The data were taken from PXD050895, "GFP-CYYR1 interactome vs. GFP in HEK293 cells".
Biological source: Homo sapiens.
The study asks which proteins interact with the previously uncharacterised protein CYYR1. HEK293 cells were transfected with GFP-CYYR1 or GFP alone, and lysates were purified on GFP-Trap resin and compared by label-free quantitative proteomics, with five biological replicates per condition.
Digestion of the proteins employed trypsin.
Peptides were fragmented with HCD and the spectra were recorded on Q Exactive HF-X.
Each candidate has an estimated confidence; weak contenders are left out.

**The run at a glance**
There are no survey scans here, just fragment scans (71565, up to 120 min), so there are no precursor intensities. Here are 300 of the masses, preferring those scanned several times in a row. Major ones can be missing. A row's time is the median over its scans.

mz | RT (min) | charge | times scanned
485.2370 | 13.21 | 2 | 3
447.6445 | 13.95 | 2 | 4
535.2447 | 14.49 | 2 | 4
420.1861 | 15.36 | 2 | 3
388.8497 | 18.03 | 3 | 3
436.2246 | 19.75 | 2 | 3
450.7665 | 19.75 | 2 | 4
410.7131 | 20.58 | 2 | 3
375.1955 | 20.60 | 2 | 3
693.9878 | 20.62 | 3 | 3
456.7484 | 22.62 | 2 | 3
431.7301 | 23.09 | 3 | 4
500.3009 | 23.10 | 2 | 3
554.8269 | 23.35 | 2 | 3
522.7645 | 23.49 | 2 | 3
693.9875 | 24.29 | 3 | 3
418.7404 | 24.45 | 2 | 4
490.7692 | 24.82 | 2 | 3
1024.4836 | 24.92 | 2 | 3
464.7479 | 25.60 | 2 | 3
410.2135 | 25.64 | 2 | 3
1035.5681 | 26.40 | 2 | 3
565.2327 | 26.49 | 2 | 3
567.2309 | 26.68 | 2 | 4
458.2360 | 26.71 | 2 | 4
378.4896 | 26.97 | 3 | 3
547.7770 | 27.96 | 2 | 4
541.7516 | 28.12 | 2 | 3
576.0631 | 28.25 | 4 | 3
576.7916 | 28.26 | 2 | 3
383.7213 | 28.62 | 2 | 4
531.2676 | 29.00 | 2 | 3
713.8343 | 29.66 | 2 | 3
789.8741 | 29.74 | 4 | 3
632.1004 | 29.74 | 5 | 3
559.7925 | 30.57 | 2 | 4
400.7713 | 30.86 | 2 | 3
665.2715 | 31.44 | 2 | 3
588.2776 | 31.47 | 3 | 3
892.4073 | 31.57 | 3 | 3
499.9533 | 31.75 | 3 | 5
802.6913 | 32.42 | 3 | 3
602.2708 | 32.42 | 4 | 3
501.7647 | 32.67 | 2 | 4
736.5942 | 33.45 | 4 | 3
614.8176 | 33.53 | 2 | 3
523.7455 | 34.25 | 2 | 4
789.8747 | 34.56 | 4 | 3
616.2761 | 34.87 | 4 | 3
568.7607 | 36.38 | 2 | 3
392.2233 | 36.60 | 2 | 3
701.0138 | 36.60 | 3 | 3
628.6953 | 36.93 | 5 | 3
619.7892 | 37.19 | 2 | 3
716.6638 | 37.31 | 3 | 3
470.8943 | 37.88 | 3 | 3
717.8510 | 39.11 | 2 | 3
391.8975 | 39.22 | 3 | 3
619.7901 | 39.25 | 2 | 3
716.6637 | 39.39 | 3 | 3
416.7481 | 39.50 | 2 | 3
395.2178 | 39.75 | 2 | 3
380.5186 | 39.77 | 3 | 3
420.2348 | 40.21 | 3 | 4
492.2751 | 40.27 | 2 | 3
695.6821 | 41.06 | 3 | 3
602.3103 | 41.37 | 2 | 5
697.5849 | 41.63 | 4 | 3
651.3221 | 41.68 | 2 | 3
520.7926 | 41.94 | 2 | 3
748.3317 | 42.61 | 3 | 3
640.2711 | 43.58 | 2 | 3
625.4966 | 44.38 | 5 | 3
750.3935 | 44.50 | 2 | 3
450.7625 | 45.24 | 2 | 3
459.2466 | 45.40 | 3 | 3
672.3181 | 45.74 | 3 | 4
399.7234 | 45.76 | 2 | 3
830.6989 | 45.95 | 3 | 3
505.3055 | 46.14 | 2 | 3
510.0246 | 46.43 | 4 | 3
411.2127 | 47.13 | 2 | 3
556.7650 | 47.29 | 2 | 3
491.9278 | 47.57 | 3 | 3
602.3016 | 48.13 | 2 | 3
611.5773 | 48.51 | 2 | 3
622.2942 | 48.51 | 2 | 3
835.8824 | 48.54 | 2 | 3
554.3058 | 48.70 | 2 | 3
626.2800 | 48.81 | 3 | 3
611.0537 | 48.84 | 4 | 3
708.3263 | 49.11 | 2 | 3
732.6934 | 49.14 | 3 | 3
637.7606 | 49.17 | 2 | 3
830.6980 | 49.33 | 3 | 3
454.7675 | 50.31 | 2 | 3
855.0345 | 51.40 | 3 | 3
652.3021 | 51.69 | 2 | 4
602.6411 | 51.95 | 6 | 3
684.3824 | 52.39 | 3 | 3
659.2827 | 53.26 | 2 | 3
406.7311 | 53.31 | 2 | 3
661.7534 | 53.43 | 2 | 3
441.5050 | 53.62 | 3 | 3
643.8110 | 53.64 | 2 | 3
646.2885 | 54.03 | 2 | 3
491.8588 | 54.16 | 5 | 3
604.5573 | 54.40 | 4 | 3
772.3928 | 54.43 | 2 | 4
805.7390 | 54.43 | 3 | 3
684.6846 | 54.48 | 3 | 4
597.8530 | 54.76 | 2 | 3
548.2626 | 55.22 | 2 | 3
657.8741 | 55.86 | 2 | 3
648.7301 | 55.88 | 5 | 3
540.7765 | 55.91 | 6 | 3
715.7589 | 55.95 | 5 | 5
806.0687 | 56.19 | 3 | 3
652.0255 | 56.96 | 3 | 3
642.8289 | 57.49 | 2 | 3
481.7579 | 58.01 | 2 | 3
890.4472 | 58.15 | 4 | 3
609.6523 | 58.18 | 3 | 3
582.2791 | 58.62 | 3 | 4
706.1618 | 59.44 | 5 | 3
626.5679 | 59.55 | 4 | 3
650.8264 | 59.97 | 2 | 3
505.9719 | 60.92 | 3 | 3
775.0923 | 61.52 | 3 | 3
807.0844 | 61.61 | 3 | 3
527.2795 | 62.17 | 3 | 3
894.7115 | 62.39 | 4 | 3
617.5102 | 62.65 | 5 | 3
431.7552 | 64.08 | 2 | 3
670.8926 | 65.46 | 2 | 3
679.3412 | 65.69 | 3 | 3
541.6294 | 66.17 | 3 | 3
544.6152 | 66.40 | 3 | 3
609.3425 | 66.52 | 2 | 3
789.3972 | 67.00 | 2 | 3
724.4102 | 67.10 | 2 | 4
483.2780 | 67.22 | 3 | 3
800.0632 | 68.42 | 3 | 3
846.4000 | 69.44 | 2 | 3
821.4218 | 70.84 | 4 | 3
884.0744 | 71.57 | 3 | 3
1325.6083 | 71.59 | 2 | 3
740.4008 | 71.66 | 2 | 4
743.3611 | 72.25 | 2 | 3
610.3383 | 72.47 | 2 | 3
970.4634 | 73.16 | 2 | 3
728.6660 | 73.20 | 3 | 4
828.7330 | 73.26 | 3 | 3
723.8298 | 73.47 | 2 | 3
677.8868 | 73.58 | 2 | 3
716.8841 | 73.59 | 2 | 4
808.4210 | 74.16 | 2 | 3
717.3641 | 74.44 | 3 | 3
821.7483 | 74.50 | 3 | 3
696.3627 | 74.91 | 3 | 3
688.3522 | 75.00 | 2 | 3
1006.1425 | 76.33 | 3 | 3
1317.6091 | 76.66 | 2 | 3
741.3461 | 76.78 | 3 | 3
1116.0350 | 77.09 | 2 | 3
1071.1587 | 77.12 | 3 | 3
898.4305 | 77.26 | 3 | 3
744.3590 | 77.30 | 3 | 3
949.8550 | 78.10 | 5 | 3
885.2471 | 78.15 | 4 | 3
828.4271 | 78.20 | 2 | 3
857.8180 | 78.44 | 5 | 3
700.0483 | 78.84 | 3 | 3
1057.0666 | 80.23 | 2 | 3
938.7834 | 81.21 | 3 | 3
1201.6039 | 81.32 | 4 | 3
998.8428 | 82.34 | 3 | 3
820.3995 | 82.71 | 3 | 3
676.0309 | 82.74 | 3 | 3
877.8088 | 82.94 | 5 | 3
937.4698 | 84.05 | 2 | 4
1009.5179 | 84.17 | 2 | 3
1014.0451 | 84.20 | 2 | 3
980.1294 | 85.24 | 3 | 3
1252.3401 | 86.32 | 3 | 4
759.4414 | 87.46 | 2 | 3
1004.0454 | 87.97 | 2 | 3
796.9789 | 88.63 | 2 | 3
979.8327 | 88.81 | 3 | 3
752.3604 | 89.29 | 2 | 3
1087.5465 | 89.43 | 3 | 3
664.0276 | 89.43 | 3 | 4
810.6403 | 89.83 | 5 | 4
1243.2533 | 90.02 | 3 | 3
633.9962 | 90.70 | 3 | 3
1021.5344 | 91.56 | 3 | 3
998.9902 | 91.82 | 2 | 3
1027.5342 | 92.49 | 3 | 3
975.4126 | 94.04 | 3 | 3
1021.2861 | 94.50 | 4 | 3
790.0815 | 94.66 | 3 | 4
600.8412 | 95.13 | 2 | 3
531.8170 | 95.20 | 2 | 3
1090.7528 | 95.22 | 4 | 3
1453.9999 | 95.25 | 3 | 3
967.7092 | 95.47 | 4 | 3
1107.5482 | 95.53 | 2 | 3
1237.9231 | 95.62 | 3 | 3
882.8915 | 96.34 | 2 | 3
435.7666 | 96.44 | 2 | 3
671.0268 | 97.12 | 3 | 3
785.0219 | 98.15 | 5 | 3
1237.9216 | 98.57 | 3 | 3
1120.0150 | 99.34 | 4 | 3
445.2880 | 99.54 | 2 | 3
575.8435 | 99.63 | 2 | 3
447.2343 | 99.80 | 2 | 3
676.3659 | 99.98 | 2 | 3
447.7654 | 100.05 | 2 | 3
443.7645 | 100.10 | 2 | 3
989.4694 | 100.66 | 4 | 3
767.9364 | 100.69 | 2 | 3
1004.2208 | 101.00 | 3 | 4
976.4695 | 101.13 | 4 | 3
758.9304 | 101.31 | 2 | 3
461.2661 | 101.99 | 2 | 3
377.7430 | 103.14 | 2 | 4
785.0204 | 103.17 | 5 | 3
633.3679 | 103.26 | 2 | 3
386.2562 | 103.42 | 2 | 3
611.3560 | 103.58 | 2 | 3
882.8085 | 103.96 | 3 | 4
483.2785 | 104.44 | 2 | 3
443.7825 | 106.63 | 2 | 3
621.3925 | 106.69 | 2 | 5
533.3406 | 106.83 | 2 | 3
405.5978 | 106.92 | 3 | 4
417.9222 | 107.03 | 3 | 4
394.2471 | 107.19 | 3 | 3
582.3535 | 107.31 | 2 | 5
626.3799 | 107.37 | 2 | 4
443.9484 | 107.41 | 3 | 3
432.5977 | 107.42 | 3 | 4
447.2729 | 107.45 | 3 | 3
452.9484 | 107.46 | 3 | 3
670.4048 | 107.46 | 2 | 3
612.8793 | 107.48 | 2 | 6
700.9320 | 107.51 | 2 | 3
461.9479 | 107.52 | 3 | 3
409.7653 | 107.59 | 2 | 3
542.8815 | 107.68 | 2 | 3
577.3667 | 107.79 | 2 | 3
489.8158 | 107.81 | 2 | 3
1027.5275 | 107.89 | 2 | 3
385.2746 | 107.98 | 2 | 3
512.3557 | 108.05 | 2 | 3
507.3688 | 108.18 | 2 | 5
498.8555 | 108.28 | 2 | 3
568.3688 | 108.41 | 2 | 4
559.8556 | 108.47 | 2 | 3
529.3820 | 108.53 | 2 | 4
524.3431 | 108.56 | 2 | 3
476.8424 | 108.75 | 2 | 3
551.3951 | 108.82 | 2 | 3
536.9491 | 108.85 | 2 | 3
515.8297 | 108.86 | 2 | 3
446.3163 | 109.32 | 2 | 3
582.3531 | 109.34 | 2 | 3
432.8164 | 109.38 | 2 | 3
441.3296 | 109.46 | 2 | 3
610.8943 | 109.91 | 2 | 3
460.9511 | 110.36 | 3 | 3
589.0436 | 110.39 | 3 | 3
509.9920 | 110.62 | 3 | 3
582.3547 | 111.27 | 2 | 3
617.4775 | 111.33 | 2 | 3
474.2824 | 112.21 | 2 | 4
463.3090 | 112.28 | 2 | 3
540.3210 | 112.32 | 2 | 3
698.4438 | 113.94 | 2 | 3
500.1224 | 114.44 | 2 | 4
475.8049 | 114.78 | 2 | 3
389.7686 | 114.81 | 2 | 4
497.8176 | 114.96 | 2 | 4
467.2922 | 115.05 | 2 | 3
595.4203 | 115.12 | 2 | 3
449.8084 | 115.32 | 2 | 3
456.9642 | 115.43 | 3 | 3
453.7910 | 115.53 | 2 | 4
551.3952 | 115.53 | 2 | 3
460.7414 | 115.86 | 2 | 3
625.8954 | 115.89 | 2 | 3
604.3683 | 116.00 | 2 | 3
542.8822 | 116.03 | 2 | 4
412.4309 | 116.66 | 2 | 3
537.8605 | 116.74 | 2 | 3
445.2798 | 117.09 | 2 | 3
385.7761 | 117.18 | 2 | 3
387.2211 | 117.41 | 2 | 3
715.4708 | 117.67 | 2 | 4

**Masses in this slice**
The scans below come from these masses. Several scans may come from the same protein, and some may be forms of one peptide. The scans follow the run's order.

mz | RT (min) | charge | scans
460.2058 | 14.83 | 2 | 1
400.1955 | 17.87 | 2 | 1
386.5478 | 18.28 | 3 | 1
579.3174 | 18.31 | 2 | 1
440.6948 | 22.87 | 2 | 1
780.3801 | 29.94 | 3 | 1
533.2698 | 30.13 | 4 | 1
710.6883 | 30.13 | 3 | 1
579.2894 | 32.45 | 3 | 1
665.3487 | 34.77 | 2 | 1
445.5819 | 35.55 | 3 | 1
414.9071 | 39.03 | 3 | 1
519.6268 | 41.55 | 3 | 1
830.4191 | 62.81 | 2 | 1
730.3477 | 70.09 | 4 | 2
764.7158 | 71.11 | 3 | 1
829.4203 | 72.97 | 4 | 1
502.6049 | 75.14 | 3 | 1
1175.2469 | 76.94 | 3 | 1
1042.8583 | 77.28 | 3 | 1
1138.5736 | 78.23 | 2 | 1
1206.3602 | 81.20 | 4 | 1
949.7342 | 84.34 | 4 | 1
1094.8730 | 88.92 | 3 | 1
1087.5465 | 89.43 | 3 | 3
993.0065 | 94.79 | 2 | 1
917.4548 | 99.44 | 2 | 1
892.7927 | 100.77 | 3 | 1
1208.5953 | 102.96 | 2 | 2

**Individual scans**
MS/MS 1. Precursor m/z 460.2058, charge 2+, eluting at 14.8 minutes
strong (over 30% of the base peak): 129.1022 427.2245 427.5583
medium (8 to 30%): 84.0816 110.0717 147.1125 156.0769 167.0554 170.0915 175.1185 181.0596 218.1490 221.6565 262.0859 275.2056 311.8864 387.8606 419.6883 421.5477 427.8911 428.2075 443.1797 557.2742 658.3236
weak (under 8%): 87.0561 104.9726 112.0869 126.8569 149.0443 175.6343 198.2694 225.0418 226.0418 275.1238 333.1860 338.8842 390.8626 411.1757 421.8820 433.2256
Annotation: 175.12 y1; 333.19 y3; 557.27 y5; 658.32 y6; 262.09 b2; 87.06 a1; 428.21 precursor-CH4SO 2+; 110.07 Imm-H; 112.09 Imm-R-NH3
Call: NM[Oxidation]TSHSAR - very strong

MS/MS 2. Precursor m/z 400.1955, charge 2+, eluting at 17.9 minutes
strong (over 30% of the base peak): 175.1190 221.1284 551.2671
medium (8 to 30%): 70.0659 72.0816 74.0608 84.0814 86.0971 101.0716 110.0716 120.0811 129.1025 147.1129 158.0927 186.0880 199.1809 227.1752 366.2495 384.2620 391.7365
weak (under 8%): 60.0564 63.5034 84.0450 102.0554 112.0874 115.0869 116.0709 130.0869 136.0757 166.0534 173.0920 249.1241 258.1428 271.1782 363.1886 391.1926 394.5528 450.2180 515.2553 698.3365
Annotation: 147.11 y1; 363.19 y3; 450.22 y4; 551.27 y5; 698.34 y6; 249.12 b2; 129.10 y1-H2O; 130.09 y1-NH3; 258.14 y2-H2O; 74.06 a1; 221.13 a2; 391.19 precursor-H2O 2+; 84.05 Imm-E-H2O; 84.08 Imm-K-NH3; 102.06 Imm-E; 120.08 Imm-F
Call: TFTSSEK - very strong

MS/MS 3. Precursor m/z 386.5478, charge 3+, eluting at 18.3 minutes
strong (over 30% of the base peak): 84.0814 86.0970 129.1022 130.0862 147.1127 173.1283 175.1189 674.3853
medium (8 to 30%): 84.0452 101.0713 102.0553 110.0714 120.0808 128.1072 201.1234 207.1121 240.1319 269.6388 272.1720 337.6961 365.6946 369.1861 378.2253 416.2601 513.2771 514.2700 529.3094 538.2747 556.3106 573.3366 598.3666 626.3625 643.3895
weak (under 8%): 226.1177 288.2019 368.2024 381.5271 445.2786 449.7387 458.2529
Annotation: 175.12 y1; 288.20 y2; 416.26 y3; 458.25 y7 2+; 449.74 y7-NH3 2+; 514.27 y8-NH3 2+; 84.05 Imm-E-H2O; 84.08 Imm-K-NH3; 86.10 Imm-L/I; 101.07 Imm-Q; 102.06 Imm-E
Call: LEKQNEQLR - very strong

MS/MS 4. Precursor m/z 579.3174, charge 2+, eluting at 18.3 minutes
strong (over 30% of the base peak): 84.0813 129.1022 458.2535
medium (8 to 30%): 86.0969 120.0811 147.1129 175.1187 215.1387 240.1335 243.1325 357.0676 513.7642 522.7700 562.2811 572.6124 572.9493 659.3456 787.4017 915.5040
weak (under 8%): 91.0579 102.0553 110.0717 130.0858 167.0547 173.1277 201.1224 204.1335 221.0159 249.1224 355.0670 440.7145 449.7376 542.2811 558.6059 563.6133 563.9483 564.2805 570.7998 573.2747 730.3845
Annotation: 175.12 y1; 659.35 y5; 787.40 y6; 915.50 y7; 458.25 y7 2+; 522.77 y8 2+; 243.13 b2; 449.74 y7-NH3 2+; 513.76 y8-H2O 2+; 215.14 a2; 570.80 precursor-NH3 2+; 84.08 Imm-K-NH3; 86.10 Imm-L/I; 102.06 Imm-E
Call: LEKQNEQLR - very strong

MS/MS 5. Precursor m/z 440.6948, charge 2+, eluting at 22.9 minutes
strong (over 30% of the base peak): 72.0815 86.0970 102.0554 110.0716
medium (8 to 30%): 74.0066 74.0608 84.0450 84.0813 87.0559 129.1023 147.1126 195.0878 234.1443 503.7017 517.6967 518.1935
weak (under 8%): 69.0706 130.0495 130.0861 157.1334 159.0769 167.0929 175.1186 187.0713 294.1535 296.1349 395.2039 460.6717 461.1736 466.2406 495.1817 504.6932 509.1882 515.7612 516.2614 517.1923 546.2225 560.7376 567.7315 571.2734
Annotation: 175.12 y1; 102.06 a1; 84.05 Imm-E-H2O; 86.10 Imm-L/I
Call: ESCDSALR - weak

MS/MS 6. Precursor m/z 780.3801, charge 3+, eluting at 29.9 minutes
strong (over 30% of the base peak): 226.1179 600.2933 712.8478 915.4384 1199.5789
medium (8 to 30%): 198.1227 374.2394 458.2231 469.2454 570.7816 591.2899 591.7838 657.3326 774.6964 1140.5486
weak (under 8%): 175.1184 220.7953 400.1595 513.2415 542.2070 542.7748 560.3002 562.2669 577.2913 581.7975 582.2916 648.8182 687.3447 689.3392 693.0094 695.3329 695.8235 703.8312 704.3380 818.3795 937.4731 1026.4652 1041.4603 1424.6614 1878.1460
Annotation: 374.24 y4; 560.30 y6; 689.34 y7; 818.38 y8; 915.44 y9; 458.22 y9 2+; 1140.55 y11; 570.78 y11 2+; 693.01 y19 3+; 400.16 b3; 513.24 b4; 542.77 b9 2+; 1199.58 b10; 600.29 b10 2+; 648.82 b11 2+; 712.85 b12 2+; 1026.47 y10-NH3; 562.27 y11-NH3 2+; 591.29 b10-H2O 2+; 591.78 b10-NH3 2+; 703.83 b12-H2O 2+; 704.34 b12-NH3 2+; 774.70 precursor-NH3 3+; 198.12 int(PQ-CO); 226.12 int(PQ); 542.21 int(PEEAD)
Call: FDHLRKEASDPQPEEADGGLK - very strong

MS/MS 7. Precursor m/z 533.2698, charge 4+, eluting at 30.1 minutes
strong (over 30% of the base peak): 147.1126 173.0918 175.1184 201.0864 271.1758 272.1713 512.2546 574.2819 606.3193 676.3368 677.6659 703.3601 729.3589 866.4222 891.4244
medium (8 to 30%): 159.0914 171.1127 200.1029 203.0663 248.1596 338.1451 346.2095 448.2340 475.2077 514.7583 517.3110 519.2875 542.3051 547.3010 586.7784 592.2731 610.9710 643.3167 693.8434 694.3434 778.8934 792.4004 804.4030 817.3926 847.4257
Annotation: 175.12 y1; 448.23 y4; 547.30 y5; 676.34 y6; 804.40 y7; 891.42 y8; 514.76 y9 2+; 586.78 y11 2+; 643.32 y12 2+; 693.84 y13 2+; 729.36 y14 2+; 778.89 y15 2+; 847.43 y16 2+; 610.97 y17 3+; 677.67 y19 3+; 171.11 b2; 271.18 y2-NH3; 173.09 int(AT); 201.09 int(AE); 338.15 int(AEH); 475.21 int(AEHH); 694.34 y13 2+ M+1
Call: VAEHHVATLSGHSQEVCGLR - very strong

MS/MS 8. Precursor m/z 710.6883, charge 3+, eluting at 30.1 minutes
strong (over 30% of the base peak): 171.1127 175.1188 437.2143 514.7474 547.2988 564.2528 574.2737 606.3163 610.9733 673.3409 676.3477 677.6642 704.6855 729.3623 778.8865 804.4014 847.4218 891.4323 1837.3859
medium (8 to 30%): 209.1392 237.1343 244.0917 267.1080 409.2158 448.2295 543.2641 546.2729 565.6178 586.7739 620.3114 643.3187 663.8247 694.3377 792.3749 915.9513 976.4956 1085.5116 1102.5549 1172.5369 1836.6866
The same neutral mass as scan 7, in a different charge state and at about the same time. The peaks in common include that scan's y9 2+, y11 2+, y12 2+, y14 2+, y15 2+, y16 2+, y17 3+ and y19 3+.
Annotation: 175.12 y1; 448.23 y4; 547.30 y5; 676.35 y6; 804.40 y7; 891.43 y8; 514.75 y9 2+; 1085.51 y10; 543.26 y10 2+; 1172.54 y11; 586.77 y11 2+; 643.32 y12 2+; 729.36 y14 2+; 778.89 y15 2+; 847.42 y16 2+; 915.95 y17 2+; 610.97 y17 3+; 677.66 y19 3+; 171.11 b2; 437.21 b4; 574.27 b5; 673.34 b6; 1102.55 b11; 620.31 b12 2+; 663.82 b13 2+; 792.37 b15 2+; 409.22 a4; 546.27 a5; 704.69 precursor-H2O 3+; 209.14 int(HV-CO); 237.13 int(HV); 267.11 int(EH)
Call: VAEHHVATLSGHSQEVCGLR - very strong

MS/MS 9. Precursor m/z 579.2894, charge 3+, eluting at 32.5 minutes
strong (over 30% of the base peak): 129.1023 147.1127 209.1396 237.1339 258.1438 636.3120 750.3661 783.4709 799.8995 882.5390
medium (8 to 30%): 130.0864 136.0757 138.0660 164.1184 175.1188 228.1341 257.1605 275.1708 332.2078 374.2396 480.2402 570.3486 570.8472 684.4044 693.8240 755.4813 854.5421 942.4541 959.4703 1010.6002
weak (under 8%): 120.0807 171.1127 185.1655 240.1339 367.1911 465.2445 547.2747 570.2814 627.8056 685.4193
Annotation: 175.12 y1; 367.19 y6 2+; 959.47 y8; 480.24 y8 2+; 636.31 y11 2+; 693.82 y12 2+; 750.37 y13 2+; 799.90 y14 2+; 237.13 b2; 465.24 b4; 570.28 y10-H2O 2+; 332.21 b3-H2O; 209.14 a2
Call: HVLDNPTPEMEAARR - very strong

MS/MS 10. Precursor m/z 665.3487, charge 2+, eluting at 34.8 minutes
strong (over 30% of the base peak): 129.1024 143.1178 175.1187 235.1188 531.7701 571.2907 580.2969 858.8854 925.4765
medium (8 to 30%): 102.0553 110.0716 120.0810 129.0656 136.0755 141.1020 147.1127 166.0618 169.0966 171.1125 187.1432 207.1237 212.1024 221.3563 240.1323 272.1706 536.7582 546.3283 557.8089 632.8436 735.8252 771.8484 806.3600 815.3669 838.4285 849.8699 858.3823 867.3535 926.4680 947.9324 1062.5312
Annotation: 175.12 y1; 925.48 y8; 1062.53 y9; 531.77 y9 2+; 580.30 y10 2+; 171.11 b2; 571.29 y10-H2O 2+; 143.12 a2; 207.12 int(PH-CO); 235.12 int(PH); 110.07 Imm-H; 120.08 Imm-F
Call: GIPHSQTFSSIR - strong

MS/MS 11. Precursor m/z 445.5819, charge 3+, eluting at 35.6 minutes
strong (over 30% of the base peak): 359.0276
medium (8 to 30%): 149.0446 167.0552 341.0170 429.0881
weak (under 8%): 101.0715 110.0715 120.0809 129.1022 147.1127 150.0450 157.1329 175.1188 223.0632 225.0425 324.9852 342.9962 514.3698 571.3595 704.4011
Annotation: 175.12 y1; 571.36 y5; 110.07 Imm-H; 120.08 Imm-F
Call: VHSVGHFPVSIR - weak

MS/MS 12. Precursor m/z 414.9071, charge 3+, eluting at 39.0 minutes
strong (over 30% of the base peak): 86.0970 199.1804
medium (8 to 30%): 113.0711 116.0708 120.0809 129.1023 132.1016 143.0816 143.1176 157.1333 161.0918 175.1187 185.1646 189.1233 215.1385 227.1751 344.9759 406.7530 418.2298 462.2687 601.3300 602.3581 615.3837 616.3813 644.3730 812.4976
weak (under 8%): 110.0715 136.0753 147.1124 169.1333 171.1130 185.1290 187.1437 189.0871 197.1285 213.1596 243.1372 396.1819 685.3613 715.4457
Annotation: 175.12 y1; 616.38 y5; 715.45 y6; 812.50 y7; 406.75 y7 2+; 189.09 b2; 462.27 y8-H2O 2+; 161.09 a2; 86.10 Imm-L/I
Call: STLEPVEKALR - very strong

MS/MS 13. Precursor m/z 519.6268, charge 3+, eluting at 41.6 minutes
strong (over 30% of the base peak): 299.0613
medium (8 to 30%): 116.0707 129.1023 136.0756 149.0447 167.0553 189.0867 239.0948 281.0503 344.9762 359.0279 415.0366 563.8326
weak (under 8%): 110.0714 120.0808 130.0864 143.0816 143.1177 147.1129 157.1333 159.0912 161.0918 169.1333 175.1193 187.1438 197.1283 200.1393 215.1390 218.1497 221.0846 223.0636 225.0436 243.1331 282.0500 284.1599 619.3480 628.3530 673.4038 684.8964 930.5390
Compared with scan 12, the neutral mass is about 314.16 Da heavier. Shared peaks include scan 12's b2. Moved by the same mass, divided by the ion's charge: scan 12's y5 to 930.54 (y8 here), y7 2+ to 563.83 (y10 2+ here).
Annotation: 147.11 y1; 218.15 y2; 673.40 y6; 930.54 y8; 563.83 y10 2+; 628.35 y11 2+; 684.90 y12 2+; 189.09 b2; 129.10 y1-H2O; 130.09 y1-NH3; 200.14 y2-H2O; 619.35 y11-H2O 2+; 284.16 b3-H2O; 161.09 a2
Call: STLEPVEKALRDAK - very strong

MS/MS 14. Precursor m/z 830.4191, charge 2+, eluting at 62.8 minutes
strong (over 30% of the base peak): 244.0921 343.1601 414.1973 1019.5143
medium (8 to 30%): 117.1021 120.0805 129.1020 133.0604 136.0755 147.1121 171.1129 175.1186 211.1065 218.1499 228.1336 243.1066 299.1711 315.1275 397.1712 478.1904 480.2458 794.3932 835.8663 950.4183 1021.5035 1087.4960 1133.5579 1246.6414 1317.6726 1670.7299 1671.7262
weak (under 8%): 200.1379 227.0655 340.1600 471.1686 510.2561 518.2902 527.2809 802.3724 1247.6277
Annotation: 147.11 y1; 218.15 y2; 480.25 y4; 794.39 y7; 1019.51 y9; 510.26 y9 2+; 1133.56 y10; 1246.64 y11; 1317.67 y12; 244.09 b2; 343.16 b3; 414.20 b4; 527.28 b5; 129.10 y1-H2O; 200.14 y2-H2O; 227.07 b2-NH3; 397.17 b4-NH3; 171.11 int(VA); 228.13 int(LN); 243.11 int(QN); 299.17 int(ALN); 340.16 int(NPQ); 120.08 Imm-F
Call: NQ[Deamidated]VALNPQNTVFDAK - moderate or N[Deamidated]QVALNPQNTVFDAK - very weak
The peaks do not settle the modification site.

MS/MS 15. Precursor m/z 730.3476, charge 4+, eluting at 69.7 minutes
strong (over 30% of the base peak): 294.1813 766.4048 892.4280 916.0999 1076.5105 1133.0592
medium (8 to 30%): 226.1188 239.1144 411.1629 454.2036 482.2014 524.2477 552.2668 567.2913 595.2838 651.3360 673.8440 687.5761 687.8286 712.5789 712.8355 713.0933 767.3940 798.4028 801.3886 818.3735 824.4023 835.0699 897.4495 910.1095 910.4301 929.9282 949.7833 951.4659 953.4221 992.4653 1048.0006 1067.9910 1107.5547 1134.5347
Annotation: 294.18 y2; 552.27 y4; 651.34 y5; 798.40 y6; 766.40 y12 2+; 897.45 y14 2+; 1048.00 y17 2+; 1076.51 y18 2+; 1133.06 y19 2+; 801.39 y20 3+; 835.07 y21 3+; 892.43 y23 3+; 916.10 y24 3+; 949.78 y25 3+; 992.47 b19 2+; 1134.53 b21 2+; 1067.99 y18-NH3 2+; 226.12 b3-H2O; 239.11 int(TH); 411.16 int(GDTH)
Call: ATAGDTHLGGEDFDNRLVNHFVEEFK - very strong

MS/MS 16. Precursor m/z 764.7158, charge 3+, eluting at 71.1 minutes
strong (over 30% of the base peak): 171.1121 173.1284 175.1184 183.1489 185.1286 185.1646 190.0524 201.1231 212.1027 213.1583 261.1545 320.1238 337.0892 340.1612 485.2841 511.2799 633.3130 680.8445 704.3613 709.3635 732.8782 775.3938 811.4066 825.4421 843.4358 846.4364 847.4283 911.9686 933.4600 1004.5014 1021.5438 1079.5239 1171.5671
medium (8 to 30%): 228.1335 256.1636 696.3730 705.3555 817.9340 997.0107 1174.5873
Annotation: 175.12 y1; 633.31 y5; 704.36 y6; 775.39 y7; 846.44 y8; 933.46 y9; 1004.50 y10; 213.16 b2; 1171.57 b12-H2O; 185.16 a2
Call: VLSLTM[Oxidation]SPDGATVASAAADETLR - strong
Probable co-eluting peptide: GDFFPPERPQQLPHGLGGIGMGLGPGGQPIDANHLNK, 5+, precursor 764.59. Ions: 261.15 y2; 320.12 b3; 696.37 y6; 811.41 y7; 1021.54 y9

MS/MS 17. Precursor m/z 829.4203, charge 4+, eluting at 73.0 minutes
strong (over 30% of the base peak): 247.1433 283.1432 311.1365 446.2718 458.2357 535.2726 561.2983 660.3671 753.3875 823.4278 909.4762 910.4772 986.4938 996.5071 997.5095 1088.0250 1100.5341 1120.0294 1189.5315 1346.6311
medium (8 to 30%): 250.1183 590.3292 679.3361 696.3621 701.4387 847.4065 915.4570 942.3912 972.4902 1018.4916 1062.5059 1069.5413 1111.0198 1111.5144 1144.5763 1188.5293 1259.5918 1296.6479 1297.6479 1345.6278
Annotation: none
Call: not identified

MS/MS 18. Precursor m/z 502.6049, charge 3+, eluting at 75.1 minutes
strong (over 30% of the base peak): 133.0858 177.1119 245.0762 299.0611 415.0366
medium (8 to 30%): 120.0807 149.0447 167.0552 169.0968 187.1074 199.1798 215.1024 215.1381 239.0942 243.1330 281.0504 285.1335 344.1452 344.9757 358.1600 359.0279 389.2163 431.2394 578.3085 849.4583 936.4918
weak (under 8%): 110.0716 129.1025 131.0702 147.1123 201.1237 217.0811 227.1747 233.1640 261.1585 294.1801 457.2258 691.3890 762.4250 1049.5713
Annotation: 147.11 y1; 294.18 y2; 431.24 y3; 578.31 y4; 691.39 y5; 762.43 y6; 849.46 y7; 936.49 y8; 1049.57 y9; 215.10 b2; 344.15 b3; 457.23 b4; 129.10 y1-H2O; 187.11 a2; 358.16 int(DEL); 110.07 Imm-H; 120.08 Imm-F
Call: VDELISSAIFHFK - very strong

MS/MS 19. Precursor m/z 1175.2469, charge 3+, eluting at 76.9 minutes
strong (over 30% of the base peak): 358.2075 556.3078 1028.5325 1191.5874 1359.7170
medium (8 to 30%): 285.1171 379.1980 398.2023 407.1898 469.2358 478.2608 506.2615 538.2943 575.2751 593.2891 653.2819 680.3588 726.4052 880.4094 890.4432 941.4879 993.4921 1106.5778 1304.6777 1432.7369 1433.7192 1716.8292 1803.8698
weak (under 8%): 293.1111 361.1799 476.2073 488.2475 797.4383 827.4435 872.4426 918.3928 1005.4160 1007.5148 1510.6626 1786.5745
Annotation: 358.21 y3; 556.31 y5; 726.41 y7; 827.44 y8; 941.49 y9; 1028.53 y10; 1191.59 y11; 1304.68 y12; 1432.74 y13; 1007.51 y19 2+; 407.19 b4; 506.26 b5; 593.29 b6; 890.44 b9; 1510.66 b15; 538.29 y5-H2O; 488.25 b5-H2O; 575.28 b6-H2O; 872.44 b9-H2O; 379.20 a4; 478.26 a5; 469.24 int(PLSNG)
Call: ATAYVSPTVQGSSNM[Oxidation]PLSNGLQLYSNTGIPTPNK - strong

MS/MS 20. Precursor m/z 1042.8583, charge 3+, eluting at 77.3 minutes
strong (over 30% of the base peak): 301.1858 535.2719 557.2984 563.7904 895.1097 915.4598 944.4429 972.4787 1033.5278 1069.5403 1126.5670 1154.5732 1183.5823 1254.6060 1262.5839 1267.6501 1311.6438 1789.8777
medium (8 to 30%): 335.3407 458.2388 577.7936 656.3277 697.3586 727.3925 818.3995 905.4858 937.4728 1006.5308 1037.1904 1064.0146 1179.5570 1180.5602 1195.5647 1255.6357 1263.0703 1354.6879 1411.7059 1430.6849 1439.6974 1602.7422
Annotation: 301.19 y3; 557.30 y6; 818.40 y9; 915.46 y10; 458.24 y10 2+; 972.48 y11; 1069.54 y12; 535.27 y12 2+; 1126.57 y13; 563.79 y13 2+; 1183.58 y14; 1254.61 y15; 1311.64 y16; 656.33 y16 2+; 1439.70 y17; 1602.74 y18; 727.39 b6; 944.44 b8; 1154.57 b10; 577.79 b10 2+; 1267.65 b11; 1354.69 b12; 1411.71 b13; 697.36 b13-H2O 2+; 1037.19 precursor-NH3 3+
Call: KELEQVCNPIISGLYQGAGGPGPGGFGAQGPK - very strong

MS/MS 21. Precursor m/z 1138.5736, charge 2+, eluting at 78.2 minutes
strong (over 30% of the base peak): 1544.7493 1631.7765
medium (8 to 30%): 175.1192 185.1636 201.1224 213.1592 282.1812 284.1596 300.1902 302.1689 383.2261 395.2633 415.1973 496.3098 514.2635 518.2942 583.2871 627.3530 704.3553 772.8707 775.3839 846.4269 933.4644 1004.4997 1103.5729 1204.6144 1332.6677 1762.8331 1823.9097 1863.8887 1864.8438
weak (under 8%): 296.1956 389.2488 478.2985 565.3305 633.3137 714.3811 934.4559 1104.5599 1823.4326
Against scan 16, this peptide measures about 15.99 Da lighter. Recurring here: that scan's b2, y1, y5, y6, y7, y8, y9 and y10.
Annotation: 175.12 y1; 389.25 y3; 518.29 y4; 633.31 y5; 704.36 y6; 775.38 y7; 846.43 y8; 933.46 y9; 1004.50 y10; 1103.57 y11; 1204.61 y12; 1332.67 y14; 1544.75 y16; 772.87 y16 2+; 1631.78 y17; 1762.83 y18; 1863.89 y19; 213.16 b2; 300.19 b3; 282.18 b3-H2O; 395.26 b4-H2O; 496.31 b5-H2O; 627.35 b6-H2O; 714.38 b7-H2O; 185.16 a2; 201.12 int(LS); 284.16 int(SLT-H2O); 302.17 int(SLT)
Call: VLSLTMSPDGATVASAAADETLR - very strong

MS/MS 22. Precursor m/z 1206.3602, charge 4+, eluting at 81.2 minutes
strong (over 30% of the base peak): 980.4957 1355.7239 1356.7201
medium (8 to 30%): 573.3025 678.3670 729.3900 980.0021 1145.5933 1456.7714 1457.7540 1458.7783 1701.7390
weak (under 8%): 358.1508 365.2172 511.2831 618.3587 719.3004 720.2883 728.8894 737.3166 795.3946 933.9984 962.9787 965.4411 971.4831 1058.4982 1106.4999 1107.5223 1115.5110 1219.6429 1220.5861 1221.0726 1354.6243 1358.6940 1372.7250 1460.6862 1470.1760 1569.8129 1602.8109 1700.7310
Annotation: none
Call: unidentified

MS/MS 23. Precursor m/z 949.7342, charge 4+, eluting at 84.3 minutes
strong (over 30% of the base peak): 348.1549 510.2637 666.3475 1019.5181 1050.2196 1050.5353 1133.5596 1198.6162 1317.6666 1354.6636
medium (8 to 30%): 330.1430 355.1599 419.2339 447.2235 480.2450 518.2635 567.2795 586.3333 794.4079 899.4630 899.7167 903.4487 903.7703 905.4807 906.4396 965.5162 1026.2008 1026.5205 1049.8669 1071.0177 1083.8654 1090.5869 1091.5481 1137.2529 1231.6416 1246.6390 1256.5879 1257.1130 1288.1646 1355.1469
Annotation: 480.25 y4; 794.41 y7; 1019.52 y9; 510.26 y9 2+; 1133.56 y10; 567.28 y10 2+; 1246.64 y11; 1317.67 y12; 1026.20 y28 3+; 1049.87 y29 3+; 1137.25 y31 3+; 1198.62 y33 3+; 330.14 int(PSY-H2O); 348.15 int(PSY); 447.22 int(PSYV); 518.26 int(PSYVA)
Call: TTPSYVAFTDTERLIGDAAKNQVALNPQNTVFDAK - strong

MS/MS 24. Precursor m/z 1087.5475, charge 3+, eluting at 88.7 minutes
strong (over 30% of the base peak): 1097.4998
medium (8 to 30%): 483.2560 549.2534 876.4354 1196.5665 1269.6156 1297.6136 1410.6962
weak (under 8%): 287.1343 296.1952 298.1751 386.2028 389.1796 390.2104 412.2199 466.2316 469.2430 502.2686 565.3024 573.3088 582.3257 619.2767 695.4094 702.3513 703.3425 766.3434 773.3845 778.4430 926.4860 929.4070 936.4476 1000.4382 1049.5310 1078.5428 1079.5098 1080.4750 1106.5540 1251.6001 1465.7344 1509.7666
Annotation: 390.21 y3; 619.28 y5; 766.34 y6; 929.41 y7; 1000.44 y8; 1097.50 y9; 549.25 y9 2+; 1196.57 y10; 1297.61 y11; 1410.70 y12; 1509.77 y13; 502.27 b4; 573.31 b5; 702.35 b6; 773.38 b7; 936.45 b8; 1049.53 b9; 1106.55 b10; 1269.62 b11; 1465.73 b13; 876.44 b16 2+; 1080.48 y9-NH3; 1251.60 b11-H2O; 287.13 int(TNA); 298.18 int(PVT); 386.20 int(VTNA); 412.22 int(PVTN); 483.26 int(PVTNA); 582.33 int(PVTNAV)
Call: MKEIAEAYLGYPVTNAVITVPAYFNDSQR - very strong

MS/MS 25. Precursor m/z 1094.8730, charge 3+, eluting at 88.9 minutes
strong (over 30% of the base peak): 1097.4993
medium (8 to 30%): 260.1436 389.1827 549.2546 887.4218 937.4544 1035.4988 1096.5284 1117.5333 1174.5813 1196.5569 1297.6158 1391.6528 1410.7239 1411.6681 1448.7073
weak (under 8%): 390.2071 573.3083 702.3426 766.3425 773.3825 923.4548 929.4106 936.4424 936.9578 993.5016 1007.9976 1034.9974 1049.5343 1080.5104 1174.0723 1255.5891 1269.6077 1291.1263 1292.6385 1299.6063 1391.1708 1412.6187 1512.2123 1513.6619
Annotation: none
Call: unassigned

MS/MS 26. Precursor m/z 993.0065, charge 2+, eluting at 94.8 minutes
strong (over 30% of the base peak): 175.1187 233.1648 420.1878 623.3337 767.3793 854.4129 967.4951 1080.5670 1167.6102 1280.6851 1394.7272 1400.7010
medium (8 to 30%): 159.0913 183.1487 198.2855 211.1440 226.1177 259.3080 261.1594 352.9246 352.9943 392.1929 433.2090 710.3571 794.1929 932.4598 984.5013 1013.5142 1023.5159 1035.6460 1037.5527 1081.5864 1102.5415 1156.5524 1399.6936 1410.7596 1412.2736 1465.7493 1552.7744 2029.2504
Annotation: 175.12 y1; 623.33 y5; 710.36 y6; 767.38 y7; 854.41 y8; 967.50 y9; 1080.57 y10; 1167.61 y11; 1280.69 y12; 1394.73 y13; 261.16 b2; 433.21 b4; 233.16 a2; 984.50 precursor-NH3 2+
Call: FLGDSANLSILSGSPGFFR - very strong

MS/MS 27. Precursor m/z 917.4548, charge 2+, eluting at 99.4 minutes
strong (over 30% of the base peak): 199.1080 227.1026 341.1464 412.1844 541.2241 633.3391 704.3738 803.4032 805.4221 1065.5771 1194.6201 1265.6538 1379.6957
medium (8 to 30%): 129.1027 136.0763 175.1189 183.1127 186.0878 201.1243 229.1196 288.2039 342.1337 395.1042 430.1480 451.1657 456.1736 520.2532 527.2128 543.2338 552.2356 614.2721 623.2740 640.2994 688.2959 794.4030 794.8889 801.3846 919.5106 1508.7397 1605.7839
Annotation: 175.12 y1; 288.20 y2; 520.25 y4; 633.34 y5; 704.37 y6; 805.42 y7; 1065.58 y9; 1194.62 y10; 1265.65 y11; 1379.70 y12; 1508.74 y13; 1605.78 y14; 803.40 y14 2+; 229.12 b2; 640.30 b6; 794.40 y14-H2O 2+; 794.89 y14-NH3 2+; 552.24 b5-NH3; 623.27 b6-NH3; 201.12 a2; 186.09 int(NA); 199.11 int(PE-CO); 227.10 int(PE); 341.15 int(PEN); 412.18 int(PENA); 456.17 int(DPEN); 541.22 int(PENAE); 688.30 int(PENAEF)
Call: IDPENAEFLTALCELR - very strong

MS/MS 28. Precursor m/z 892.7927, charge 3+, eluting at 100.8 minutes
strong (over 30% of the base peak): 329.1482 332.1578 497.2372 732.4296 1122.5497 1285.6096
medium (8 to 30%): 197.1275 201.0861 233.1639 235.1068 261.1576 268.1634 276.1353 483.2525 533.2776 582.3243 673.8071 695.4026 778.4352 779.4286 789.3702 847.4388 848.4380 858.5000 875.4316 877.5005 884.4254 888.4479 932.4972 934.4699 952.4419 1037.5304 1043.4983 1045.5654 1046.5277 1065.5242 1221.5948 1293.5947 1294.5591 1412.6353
Annotation: 329.15 y2; 497.24 y4; 276.14 b2; 789.37 b7; 952.44 b8; 1065.52 b9; 1122.55 b10; 1285.61 b11; 884.43 b16 2+; 888.45 b8-CH4SO; 875.43 b16-H2O 2+; 1037.53 a9; 197.13 int(PV); 201.09 int(AE); 235.11 int(AY); 268.16 int(VPA); 332.16 int(PAY); 483.25 int(PVTNA); 582.32 int(PVTNAV)
Call: M[Oxidation]KEIAEAYLGYPVTNAVITVPAYF - strong

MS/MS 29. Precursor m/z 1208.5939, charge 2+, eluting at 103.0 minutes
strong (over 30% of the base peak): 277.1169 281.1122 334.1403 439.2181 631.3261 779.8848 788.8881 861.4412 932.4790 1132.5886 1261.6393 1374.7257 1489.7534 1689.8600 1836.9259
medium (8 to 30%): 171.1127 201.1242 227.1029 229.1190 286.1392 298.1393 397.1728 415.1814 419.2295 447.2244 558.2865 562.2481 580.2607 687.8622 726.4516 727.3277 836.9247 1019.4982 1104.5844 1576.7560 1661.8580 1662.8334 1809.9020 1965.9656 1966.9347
Annotation: 281.11 y2; 580.26 y5; 727.33 y6; 861.44 b8; 932.48 b9; 1019.50 b10; 1132.59 b11; 1261.64 b12; 631.33 b12 2+; 1374.73 b13; 687.86 b13 2+; 1489.75 b14; 1576.76 b15; 788.89 b15 2+; 1689.86 b16; 1836.93 b17; 1965.97 b18; 562.25 y5-H2O; 558.29 b11-NH3 2+; 779.88 b15-H2O 2+; 836.92 b16-NH3 2+; 1661.86 a16; 171.11 int(GI); 201.12 int(LS); 229.12 int(ID); 277.12 int(FE); 286.14 int(GID); 334.14 int(FEG); 415.18 int(EGID); 447.22 int(LFEG)
Call: RTLSSSTQASLEIDSLFEGIDF - very strong

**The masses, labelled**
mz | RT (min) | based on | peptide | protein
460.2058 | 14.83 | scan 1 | NM[Oxidation]TSHSAR | CDC20
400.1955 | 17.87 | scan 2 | TFTSSEK | SLAIN1
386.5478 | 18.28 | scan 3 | LEKQNEQLR | SLAIN1 (or a close relative)
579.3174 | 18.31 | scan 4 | LEKQNEQLR | SLAIN1 (or a close relative)
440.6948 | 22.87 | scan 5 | ESCDSALR (uncertain) | CAPZA1, if the peptide is right
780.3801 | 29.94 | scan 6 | FDHLRKEASDPQPEEADGGLK | CAPZA1
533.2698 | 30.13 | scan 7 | VAEHHVATLSGHSQEVCGLR | CDC20
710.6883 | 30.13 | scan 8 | VAEHHVATLSGHSQEVCGLR | CDC20
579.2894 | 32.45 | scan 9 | HVLDNPTPEMEAARR | SLAIN1
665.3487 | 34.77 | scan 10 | GIPHSQTFSSIR | SLAIN1
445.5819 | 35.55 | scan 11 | VHSVGHFPVSIR (uncertain) | SLAIN1, if the peptide is right
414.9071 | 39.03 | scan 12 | STLEPVEKALR | HSPA1A (or a close relative)
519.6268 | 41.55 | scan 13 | STLEPVEKALRDAK | HSPA1A (or a close relative)
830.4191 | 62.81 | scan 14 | NQ[Deamidated]VALNPQNTVFDAK (site uncertain) | HSPA1A
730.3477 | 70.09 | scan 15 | ATAGDTHLGGEDFDNRLVNHFVEEFK | HSPA1A
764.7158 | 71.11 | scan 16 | VLSLTM[Oxidation]SPDGATVASAAADETLR | CDC20
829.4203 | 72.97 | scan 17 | not assigned | -
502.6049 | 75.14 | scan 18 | VDELISSAIFHFK | IFIT5
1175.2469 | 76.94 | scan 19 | ATAYVSPTVQGSSNM[Oxidation]PLSNGLQLYSNTGIPTPNK | SLAIN1
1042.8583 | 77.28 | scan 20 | KELEQVCNPIISGLYQGAGGPGPGGFGAQGPK | HSPA1A
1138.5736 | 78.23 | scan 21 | VLSLTMSPDGATVASAAADETLR | CDC20
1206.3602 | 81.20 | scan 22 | not assigned | -
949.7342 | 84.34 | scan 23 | TTPSYVAFTDTERLIGDAAKNQVALNPQNTVFDAK | HSPA1A
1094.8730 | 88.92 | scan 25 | not assigned | -
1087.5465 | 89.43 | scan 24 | MKEIAEAYLGYPVTNAVITVPAYFNDSQR | HSPA1A
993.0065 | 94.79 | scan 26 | FLGDSANLSILSGSPGFFR | a variant or close relative of CDC25C
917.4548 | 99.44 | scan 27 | IDPENAEFLTALCELR | IFIT5
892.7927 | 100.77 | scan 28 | M[Oxidation]KEIAEAYLGYPVTNAVITVPAYF | HSPA1A
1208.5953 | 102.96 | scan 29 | RTLSSSTQASLEIDSLFEGIDF | HSPA1A

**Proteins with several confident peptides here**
- Scans 1, 7, 8, 16 and 21: 3 peptides of Cell division cycle protein 20 homolog (CDC20, Q12834). These scans cover residues 263-270, 297-316 and 446-468 of its 499 residues.
- Scans 2, 3, 4, 9, 10 and 19: 5 peptides of SLAIN motif-containing protein 1 (SLAIN1, Q8ND83). These scans cover residues 39-47, 195-201, 211-225, 348-359 and 476-509 of its 568 residues. 1 of the peptides could also come from a close relative. Scan 11 may belong here too.
- Scans 12, 13, 14, 15, 20, 23, 24, 28 and 29: 9 peptides of Heat shock 70 kDa protein 1A (HSPA1A, P0DMV8). These scans cover residues 37-71, 127-155, 221-246, 272-293, 312-325 and 597-628 of its 641 residues. 2 of the peptides could also come from a close relative.
- Scans 18 and 27: 2 peptides of Interferon-induced protein with tetratricopeptide repeats 5 (IFIT5, Q13325). These scans cover residues 316-328 and 464-479 of its 482 residues.